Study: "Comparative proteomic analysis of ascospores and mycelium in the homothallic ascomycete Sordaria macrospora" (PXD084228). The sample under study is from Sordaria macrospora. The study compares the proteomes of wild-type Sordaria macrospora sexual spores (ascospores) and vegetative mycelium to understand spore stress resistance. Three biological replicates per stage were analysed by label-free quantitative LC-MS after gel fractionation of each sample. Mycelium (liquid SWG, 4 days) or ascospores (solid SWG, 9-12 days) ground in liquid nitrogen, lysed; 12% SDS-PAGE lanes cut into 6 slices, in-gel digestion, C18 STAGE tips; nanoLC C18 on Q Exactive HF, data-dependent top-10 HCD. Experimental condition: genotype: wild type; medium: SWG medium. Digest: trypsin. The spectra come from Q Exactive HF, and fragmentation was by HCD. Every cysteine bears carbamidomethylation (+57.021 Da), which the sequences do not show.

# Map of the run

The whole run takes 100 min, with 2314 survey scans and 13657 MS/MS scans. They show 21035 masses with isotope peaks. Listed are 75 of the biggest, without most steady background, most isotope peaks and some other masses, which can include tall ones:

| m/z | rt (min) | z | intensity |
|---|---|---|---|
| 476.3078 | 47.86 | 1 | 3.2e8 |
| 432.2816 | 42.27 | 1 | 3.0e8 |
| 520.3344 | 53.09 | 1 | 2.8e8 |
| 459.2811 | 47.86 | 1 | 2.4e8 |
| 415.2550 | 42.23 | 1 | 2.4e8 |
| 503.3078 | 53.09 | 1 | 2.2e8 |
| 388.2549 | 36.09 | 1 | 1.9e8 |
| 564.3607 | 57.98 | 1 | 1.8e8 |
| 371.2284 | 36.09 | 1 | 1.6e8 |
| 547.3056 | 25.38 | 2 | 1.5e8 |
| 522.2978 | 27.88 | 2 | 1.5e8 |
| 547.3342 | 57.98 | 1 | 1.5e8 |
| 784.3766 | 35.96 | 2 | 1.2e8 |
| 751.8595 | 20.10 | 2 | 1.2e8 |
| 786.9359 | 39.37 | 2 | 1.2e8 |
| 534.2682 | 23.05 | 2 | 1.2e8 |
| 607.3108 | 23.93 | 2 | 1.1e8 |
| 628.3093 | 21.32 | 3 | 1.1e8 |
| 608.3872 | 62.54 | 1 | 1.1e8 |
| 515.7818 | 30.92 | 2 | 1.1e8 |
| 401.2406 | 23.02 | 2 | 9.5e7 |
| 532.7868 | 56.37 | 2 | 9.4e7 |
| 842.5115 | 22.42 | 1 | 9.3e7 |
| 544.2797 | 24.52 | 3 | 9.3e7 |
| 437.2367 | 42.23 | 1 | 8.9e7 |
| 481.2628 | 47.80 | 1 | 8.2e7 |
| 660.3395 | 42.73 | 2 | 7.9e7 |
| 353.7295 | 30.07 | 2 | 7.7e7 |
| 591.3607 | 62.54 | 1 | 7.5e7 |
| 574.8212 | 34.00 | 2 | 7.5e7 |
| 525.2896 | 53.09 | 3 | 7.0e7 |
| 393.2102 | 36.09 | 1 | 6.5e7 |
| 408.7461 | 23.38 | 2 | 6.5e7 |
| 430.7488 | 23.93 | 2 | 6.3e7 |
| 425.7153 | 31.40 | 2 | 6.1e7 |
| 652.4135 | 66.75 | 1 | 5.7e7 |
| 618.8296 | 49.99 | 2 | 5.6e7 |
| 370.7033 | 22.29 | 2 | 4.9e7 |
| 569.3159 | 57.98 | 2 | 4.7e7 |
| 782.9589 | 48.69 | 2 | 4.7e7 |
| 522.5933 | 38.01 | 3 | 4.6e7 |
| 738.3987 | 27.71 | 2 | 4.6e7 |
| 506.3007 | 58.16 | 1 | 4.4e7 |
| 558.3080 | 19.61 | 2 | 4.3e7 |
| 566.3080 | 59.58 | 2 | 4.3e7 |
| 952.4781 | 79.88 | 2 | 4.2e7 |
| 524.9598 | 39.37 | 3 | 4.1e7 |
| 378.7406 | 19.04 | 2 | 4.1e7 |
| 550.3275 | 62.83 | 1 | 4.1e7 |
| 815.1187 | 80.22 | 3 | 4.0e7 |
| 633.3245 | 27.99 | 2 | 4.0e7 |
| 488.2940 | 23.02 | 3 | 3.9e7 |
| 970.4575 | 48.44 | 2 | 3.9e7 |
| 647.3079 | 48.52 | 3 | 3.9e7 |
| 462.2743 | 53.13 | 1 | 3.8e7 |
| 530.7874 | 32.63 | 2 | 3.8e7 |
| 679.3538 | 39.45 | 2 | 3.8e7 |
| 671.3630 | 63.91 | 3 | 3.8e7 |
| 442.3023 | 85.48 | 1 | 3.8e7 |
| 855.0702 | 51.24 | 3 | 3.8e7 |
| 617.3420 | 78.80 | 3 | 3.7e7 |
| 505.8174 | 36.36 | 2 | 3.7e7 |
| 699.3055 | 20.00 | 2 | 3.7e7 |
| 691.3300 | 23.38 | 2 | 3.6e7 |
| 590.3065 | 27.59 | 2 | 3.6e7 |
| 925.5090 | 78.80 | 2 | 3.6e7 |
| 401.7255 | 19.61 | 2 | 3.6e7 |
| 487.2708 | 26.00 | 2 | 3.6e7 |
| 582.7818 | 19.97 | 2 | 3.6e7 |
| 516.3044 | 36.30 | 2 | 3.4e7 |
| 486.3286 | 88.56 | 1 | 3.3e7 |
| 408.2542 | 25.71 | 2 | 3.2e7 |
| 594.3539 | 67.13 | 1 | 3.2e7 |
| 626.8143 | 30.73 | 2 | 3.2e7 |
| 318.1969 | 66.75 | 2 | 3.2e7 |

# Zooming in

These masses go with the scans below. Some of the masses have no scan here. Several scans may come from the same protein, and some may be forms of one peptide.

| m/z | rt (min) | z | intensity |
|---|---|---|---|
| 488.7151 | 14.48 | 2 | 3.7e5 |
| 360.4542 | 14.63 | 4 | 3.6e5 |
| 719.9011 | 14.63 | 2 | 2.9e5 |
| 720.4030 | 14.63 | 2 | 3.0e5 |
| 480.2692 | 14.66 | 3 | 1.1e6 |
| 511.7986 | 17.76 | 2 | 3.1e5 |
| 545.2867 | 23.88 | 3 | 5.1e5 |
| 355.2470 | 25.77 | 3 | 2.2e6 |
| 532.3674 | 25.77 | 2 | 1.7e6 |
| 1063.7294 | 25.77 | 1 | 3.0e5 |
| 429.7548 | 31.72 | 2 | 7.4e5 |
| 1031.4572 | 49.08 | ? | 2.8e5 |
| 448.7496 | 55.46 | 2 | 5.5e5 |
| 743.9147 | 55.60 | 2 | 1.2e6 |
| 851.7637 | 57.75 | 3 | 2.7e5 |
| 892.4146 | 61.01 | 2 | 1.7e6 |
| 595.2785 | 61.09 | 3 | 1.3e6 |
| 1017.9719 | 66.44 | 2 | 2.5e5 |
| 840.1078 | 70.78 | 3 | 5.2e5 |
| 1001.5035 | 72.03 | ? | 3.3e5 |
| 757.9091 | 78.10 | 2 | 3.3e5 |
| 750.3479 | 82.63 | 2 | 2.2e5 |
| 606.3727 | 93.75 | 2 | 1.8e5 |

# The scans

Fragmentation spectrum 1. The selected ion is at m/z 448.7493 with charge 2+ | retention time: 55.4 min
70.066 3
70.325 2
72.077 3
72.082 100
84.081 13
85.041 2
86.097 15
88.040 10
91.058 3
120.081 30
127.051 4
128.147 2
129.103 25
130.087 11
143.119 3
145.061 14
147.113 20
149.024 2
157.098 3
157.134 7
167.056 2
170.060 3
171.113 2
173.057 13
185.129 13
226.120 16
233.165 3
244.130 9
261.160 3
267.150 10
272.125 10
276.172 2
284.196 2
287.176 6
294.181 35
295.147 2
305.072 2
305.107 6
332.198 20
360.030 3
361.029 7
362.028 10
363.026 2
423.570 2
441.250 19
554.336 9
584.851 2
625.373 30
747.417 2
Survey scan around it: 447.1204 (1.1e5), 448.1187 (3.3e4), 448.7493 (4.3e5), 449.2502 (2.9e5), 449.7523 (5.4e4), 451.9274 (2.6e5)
Rank 1: DGVALFFK
Conf.: high
Protein: Hsp90 chaperone protein kinase-targeting subunit (SMACR_01906, A0A8S8ZTC9)
Fragment matches:
147.113  y1+
294.181  y2+
441.250  y3+
554.336  y4+
625.373  y5+
173.057  b2+
272.125  b3+
129.103  y1-H2O+
130.087  y1-NH3+
276.172  y2-H2O+
88.040  a1+
145.061  a2+
244.130  a3+
143.119  internal VA-CO
157.098  internal GV
157.134  internal AL-CO
171.113  internal VA
185.129  internal AL
233.165  internal LF-CO
261.160  internal LF
267.150  internal FF-CO
284.196  internal VAL
295.147  internal FF
332.198  internal ALF
72.082  V immonium
84.081  K-NH3 immonium
86.097  L/I immonium
120.081  F immonium

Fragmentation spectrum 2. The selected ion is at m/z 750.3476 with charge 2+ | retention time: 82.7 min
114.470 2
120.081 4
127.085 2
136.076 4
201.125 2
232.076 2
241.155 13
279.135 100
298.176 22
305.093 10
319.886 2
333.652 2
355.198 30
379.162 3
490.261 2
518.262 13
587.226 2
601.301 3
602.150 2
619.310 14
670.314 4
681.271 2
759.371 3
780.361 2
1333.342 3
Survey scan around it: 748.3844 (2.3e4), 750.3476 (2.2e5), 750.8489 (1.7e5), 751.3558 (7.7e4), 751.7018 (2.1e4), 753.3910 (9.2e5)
Rank 1: unidentified

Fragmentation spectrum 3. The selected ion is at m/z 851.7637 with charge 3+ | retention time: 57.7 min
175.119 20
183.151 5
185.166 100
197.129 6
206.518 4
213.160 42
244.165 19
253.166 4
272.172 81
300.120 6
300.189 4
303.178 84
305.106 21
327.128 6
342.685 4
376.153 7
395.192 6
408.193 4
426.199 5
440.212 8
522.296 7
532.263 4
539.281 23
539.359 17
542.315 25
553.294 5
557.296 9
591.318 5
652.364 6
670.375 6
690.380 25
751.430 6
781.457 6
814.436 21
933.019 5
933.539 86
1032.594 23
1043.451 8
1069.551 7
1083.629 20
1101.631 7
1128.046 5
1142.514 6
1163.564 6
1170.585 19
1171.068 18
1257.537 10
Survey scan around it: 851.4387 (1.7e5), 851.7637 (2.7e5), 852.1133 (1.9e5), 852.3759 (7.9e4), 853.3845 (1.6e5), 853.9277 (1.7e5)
Rank 1: no reliable match

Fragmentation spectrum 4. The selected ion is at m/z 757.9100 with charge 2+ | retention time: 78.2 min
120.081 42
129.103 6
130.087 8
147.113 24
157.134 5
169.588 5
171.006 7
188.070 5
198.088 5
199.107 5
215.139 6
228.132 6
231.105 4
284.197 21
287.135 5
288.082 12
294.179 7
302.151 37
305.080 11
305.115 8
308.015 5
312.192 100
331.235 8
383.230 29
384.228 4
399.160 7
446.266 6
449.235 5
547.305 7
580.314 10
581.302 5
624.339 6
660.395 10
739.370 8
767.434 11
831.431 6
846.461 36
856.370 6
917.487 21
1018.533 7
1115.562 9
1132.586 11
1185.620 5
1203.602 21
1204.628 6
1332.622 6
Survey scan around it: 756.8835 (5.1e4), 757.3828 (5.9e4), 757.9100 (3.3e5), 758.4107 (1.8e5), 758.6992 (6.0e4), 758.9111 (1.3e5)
Rank 1: [Formyl]-GLLANTAGELTDAIK
Conf.: fairly high
Protein: Pyruvate decarboxylase (SMACR_03633, A0A8S9A2M8)
Fragment matches:
147.113  y1+
331.235  y3+
446.266  y4+
547.305  y5+
660.395  y6+
846.461  y8+
917.487  y9+
1018.533  y10+
1132.586  y11+
1203.602  y12+
199.107  b2+
312.192  b3+
383.230  b4+
129.103  y1-H2O+
130.087  y1-NH3+
1115.562  y11-NH3+
1185.620  y12-H2O+
294.179  b3-H2O+
580.314  b6-H2O+
581.302  b6-NH3+
284.197  a3+
215.139  internal LT
287.135  internal ANT

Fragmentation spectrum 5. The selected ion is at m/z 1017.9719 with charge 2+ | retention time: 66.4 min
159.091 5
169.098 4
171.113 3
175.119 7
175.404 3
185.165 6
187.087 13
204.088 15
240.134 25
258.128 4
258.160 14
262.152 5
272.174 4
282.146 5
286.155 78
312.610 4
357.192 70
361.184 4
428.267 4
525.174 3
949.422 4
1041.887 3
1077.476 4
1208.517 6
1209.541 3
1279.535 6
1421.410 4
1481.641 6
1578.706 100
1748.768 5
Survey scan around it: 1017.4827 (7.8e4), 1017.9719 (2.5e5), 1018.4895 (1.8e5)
Rank 1: none found

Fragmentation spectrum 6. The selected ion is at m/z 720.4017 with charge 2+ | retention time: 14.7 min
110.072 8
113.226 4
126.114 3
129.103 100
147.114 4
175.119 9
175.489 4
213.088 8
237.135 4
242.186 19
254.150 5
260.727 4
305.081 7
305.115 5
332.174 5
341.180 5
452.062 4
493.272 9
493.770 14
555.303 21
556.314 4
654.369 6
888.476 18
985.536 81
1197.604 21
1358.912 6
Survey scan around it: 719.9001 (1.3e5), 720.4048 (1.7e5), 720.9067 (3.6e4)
Rank 1: LKPDPPHVHTAAR via the M+1 peak
Conf.: high
Protein: Pyruvate decarboxylase (SMACR_03633, A0A8S9A2M8)
Fragment matches:
175.119  y1+
555.303  y5+
654.369  y6+
888.476  y8+
985.536  y9+
493.272  y9++
1197.604  y11+
242.186  b2+
213.088  internal PD
237.135  internal HV
332.174  internal PPH
341.180  internal KPD
110.072  H immonium
493.770  y9++ isotope

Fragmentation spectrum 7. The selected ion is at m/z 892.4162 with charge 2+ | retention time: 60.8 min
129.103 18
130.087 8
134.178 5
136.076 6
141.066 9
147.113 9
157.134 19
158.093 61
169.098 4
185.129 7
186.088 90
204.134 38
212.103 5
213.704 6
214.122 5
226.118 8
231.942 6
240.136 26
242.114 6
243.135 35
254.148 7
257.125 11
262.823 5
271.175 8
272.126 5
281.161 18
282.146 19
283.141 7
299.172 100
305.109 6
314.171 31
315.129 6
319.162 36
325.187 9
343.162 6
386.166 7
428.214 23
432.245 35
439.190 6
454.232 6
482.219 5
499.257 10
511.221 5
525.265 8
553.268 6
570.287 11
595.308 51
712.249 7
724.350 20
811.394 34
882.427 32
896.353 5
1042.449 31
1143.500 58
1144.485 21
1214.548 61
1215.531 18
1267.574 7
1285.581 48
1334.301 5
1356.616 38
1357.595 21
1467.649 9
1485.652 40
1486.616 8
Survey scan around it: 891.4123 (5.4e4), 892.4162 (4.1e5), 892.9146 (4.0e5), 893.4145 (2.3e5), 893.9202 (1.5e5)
Rank 1: NALEAAATCASEYLDGK
Conf.: high
Protein: Pyruvate decarboxylase (SMACR_03633, A0A8S9A2M8)
Fragment matches:
147.113  y1+
204.134  y2+
319.162  y3+
432.245  y4+
595.308  y5+
724.350  y6+
811.394  y7+
882.427  y8+
1042.449  y9+
1143.500  y10+
1214.548  y11+
1285.581  y12+
1356.616  y13+
1485.652  y14+
186.088  b2+
299.172  b3+
428.214  b4+
499.257  b5+
570.287  b6+
129.103  y1-H2O+
130.087  y1-NH3+
1267.574  y12-H2O+
1467.649  y14-H2O+
281.161  b3-H2O+
282.146  b3-NH3+
482.219  b5-NH3+
553.268  b6-NH3+
158.093  a2+
271.175  a3+
157.134  internal AL-CO
185.129  internal AL
243.135  internal LE
272.126  internal EAA
314.171  internal ALE
343.162  internal EAAA
136.076  Y immonium

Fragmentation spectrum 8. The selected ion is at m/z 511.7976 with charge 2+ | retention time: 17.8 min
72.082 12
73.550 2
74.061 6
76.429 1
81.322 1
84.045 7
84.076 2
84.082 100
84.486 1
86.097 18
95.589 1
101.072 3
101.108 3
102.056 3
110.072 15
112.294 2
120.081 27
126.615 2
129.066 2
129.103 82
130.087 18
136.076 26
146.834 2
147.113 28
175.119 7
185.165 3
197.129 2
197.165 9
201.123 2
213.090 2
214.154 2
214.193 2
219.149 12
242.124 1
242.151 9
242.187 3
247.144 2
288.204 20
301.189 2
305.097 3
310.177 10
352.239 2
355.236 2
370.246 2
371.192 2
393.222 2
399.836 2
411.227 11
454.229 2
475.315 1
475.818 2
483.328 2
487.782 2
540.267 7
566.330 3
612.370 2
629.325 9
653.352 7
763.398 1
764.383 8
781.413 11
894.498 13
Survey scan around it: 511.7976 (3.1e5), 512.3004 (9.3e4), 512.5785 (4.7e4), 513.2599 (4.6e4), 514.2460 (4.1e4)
Rank 1: KLQIETYK
Conf.: high
Protein: Hsp90 chaperone protein kinase-targeting subunit (SMACR_01906, A0A8S8ZTC9)
Fragment matches:
147.113  y1+
310.177  y2+
411.227  y3+
540.267  y4+
653.352  y5+
781.413  y6+
894.498  y7+
242.187  b2+
370.246  b3+
483.328  b4+
612.370  b5+
129.103  y1-H2O+
130.087  y1-NH3+
763.398  y6-H2O+
764.383  y6-NH3+
352.239  b3-H2O+
101.108  a1+
214.193  a2+
355.236  internal LQI
371.192  internal QIE
74.061  T immonium
84.045  E-H2O immonium
84.082  K-NH3 immonium
86.097  L/I immonium
101.072  Q immonium
102.056  E immonium
136.076  Y immonium

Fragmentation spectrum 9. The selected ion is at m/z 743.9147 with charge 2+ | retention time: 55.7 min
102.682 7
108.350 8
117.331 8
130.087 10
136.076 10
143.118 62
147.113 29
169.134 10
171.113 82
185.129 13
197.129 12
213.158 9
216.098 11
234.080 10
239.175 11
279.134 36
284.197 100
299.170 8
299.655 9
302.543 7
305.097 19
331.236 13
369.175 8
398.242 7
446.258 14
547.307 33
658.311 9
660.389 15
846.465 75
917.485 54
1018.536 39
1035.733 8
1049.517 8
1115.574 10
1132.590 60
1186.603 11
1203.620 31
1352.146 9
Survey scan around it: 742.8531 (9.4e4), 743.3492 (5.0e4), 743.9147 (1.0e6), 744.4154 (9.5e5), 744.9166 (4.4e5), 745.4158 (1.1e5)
Compared with scan 4, the neutral mass is about 27.99 Da lighter. Shared peaks include scan 4's y4+, y5+, y6+, y8+, y9+, y10+, y11+ and y12+. Shifted by that mass: scan 4's b2+ to 171.113, b3+ to 284.197.
Rank 1: GLLANTAGELTDAIK
Conf.: high
Protein: Pyruvate decarboxylase (SMACR_03633, A0A8S9A2M8)
Fragment matches:
147.113  y1+
331.236  y3+
446.258  y4+
547.307  y5+
660.389  y6+
846.465  y8+
917.485  y9+
1018.536  y10+
1132.590  y11+
1203.620  y12+
171.113  b2+
284.197  b3+
130.087  y1-NH3+
1115.574  y11-NH3+
1186.603  y12-NH3+
143.118  a2+
185.129  internal LA
216.098  internal NT
299.170  internal LAN

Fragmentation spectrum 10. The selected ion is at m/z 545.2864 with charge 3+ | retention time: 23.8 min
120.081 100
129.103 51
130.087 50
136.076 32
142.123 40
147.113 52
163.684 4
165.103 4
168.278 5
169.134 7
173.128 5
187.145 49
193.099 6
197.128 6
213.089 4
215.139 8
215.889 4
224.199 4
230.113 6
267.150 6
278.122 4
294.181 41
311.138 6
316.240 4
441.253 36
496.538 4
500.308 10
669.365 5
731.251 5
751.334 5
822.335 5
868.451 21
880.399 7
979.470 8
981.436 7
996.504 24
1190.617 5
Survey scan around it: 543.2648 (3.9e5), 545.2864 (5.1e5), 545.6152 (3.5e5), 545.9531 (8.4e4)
Rank 1: ITTQGHQAQEVFFK
Conf.: high
Protein: Hsp90 chaperone protein kinase-targeting subunit (SMACR_01906, A0A8S8ZTC9)
Fragment matches:
147.113  y1+
294.181  y2+
441.253  y3+
669.365  y5+
868.451  y7+
996.504  y8+
1190.617  y10+
215.139  b2+
129.103  y1-H2O+
130.087  y1-NH3+
979.470  y8-NH3+
197.128  b2-H2O+
187.145  a2+
230.113  internal TQ
120.081  F immonium

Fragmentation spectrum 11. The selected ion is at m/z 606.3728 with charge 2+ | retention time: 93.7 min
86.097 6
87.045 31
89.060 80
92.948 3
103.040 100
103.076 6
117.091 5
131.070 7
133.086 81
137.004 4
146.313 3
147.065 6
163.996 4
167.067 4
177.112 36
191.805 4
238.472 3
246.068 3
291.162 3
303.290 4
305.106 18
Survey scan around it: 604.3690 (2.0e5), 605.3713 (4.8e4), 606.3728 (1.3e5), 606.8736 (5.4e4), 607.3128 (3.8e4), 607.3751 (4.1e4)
Rank 1: no confident match

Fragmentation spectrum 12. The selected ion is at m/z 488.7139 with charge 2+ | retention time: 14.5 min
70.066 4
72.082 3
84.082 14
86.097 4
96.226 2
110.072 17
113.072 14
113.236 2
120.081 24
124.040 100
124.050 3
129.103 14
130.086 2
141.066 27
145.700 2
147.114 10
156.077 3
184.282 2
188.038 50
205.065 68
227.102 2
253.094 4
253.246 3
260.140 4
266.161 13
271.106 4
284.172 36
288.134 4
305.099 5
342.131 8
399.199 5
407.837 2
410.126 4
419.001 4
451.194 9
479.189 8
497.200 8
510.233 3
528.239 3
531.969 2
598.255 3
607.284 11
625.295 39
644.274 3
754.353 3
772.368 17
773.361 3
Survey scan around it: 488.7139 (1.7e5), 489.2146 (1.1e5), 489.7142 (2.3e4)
Rank 1: GM[Oxidation]FPEDHK
Conf.: high
Protein: Pyruvate decarboxylase (SMACR_03633, A0A8S9A2M8)
Fragment matches:
147.114  y1+
284.172  y2+
399.199  y3+
528.239  y4+
625.295  y5+
772.368  y6+
205.065  b2+
129.103  y1-H2O+
130.086  y1-NH3+
266.161  y2-H2O+
510.233  y4-H2O+
607.284  y5-H2O+
754.353  y6-H2O+
451.194  y7-H2O++
141.066  b2-CH4SO+
288.134  b3-CH4SO+
227.102  internal PE
253.094  internal DH
342.131  internal PED
479.189  internal PEDH
70.066  P immonium
84.082  K-NH3 immonium
110.072  H immonium
120.081  F immonium

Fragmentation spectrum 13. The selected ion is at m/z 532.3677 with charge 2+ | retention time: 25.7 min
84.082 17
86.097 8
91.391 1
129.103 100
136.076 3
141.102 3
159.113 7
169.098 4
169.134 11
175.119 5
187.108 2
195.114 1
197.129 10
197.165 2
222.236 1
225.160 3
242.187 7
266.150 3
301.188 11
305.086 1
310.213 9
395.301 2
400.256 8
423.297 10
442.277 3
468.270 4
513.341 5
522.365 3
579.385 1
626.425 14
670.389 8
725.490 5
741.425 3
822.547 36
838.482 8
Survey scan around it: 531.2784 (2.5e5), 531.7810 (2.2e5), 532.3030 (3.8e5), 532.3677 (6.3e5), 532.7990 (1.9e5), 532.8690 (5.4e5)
Rank 1: LKPVILVGPK
Conf.: high
Protein: Pyruvate decarboxylase (SMACR_03633, A0A8S9A2M8)
Fragment matches:
301.188  y3+
400.256  y4+
513.341  y5+
626.425  y6+
725.490  y7+
822.547  y8+
242.187  b2+
129.103  y1-H2O+
225.160  b2-NH3+
310.213  internal PVI
423.297  internal PVIL
522.365  internal PVILV
579.385  internal PVILVG
84.082  K-NH3 immonium
86.097  L/I immonium

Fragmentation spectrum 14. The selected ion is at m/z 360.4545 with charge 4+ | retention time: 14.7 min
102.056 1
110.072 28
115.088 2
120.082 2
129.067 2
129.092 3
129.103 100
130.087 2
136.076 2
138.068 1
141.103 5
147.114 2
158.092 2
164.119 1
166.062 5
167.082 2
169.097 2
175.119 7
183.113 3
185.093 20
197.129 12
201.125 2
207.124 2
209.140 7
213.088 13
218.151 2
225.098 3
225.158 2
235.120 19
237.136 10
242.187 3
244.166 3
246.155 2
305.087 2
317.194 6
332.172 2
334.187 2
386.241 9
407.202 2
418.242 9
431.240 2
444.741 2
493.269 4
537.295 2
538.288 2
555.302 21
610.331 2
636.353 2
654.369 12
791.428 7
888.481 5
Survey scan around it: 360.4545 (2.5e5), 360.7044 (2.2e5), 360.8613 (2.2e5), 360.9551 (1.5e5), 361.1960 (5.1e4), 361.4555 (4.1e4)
Rank 1: LKPDPPHVHTAAR
Conf.: high
Protein: Pyruvate decarboxylase (SMACR_03633, A0A8S9A2M8)
Fragment matches:
175.119  y1+
246.155  y2+
317.194  y3+
418.242  y4+
555.302  y5+
654.369  y6+
791.428  y7+
888.481  y8+
444.741  y8++
493.269  y9++
242.187  b2+
158.092  y1-NH3+
537.295  y5-H2O+
636.353  y6-H2O+
225.158  b2-NH3+
332.172  internal PPH
334.187  internal PHV
431.240  internal PPHV
110.072  H immonium

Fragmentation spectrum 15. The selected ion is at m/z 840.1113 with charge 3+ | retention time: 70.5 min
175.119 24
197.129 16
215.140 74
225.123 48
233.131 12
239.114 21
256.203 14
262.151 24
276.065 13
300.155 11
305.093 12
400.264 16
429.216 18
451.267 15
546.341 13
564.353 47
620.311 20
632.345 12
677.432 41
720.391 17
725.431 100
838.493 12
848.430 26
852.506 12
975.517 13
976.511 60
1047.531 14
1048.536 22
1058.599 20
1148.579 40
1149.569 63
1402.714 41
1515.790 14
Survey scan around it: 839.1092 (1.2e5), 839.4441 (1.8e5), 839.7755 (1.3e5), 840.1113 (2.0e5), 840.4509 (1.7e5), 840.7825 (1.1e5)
Rank 1: HTIVLIGDGSFQVTAQEVSQMVR via the M+3 peak
Conf.: fairly high
Protein: Pyruvate decarboxylase (SMACR_03633, A0A8S9A2M8)
Fragment matches:
175.119  y1+
620.311  y5+
848.430  y7+
1047.531  y9+
1148.579  y10+
239.114  b2+
451.267  b4+
564.353  b5+
677.432  b6+
546.341  b5-H2O+
975.517  b10-H2O+
1048.536  y9+ isotope

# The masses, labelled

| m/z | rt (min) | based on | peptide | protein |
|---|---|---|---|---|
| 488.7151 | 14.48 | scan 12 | GM[Oxidation]FPEDHK | Pyruvate decarboxylase (A0A8S9A2M8) |
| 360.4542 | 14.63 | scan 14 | LKPDPPHVHTAAR | Pyruvate decarboxylase (A0A8S9A2M8) |
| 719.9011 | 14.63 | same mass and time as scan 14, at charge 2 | LKPDPPHVHTAAR | Pyruvate decarboxylase (A0A8S9A2M8) |
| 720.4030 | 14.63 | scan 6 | LKPDPPHVHTAAR via the M+1 peak | Pyruvate decarboxylase (A0A8S9A2M8) |
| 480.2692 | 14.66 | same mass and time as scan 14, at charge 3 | LKPDPPHVHTAAR | Pyruvate decarboxylase (A0A8S9A2M8) |
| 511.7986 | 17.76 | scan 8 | KLQIETYK | Hsp90 chaperone protein kinase-targeting subunit (A0A8S8ZTC9) |
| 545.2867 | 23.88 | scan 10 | ITTQGHQAQEVFFK | Hsp90 chaperone protein kinase-targeting subunit (A0A8S8ZTC9) |
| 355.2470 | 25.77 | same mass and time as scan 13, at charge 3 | LKPVILVGPK | Pyruvate decarboxylase (A0A8S9A2M8) |
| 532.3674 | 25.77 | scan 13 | LKPVILVGPK | Pyruvate decarboxylase (A0A8S9A2M8) |
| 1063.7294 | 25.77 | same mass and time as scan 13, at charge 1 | LKPVILVGPK | Pyruvate decarboxylase (A0A8S9A2M8) |
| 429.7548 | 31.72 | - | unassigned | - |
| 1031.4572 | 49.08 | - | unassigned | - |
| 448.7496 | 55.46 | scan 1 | DGVALFFK | Hsp90 chaperone protein kinase-targeting subunit (A0A8S8ZTC9) |
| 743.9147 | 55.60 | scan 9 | GLLANTAGELTDAIK | Pyruvate decarboxylase (A0A8S9A2M8) |
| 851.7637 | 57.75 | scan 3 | unassigned | - |
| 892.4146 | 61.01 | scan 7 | NALEAAATCASEYLDGK | Pyruvate decarboxylase (A0A8S9A2M8) |
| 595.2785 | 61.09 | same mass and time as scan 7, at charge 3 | NALEAAATCASEYLDGK | Pyruvate decarboxylase (A0A8S9A2M8) |
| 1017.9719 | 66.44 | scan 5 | unassigned | - |
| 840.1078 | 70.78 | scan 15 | HTIVLIGDGSFQVTAQEVSQMVR via the M+3 peak | Pyruvate decarboxylase (A0A8S9A2M8) |
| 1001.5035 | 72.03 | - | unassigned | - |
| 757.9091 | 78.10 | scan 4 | [Formyl]-GLLANTAGELTDAIK | Pyruvate decarboxylase (A0A8S9A2M8) |
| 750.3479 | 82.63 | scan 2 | unassigned | - |
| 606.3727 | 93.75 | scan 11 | unassigned | - |

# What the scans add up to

- Scans 1, 8 and 10: 3 peptides of Hsp90 chaperone protein kinase-targeting subunit (SMACR_01906, A0A8S8ZTC9). These scans cover residues 46-53, 320-327 and 329-342 of its 489 residues.
- Scans 4, 6, 7, 9, 12, 13, 14 and 15: 6 peptides of Pyruvate decarboxylase (SMACR_03633, A0A8S9A2M8). These scans cover residues 43-69, 98-105, 197-209, 249-271 and 321-335 of its 382 residues.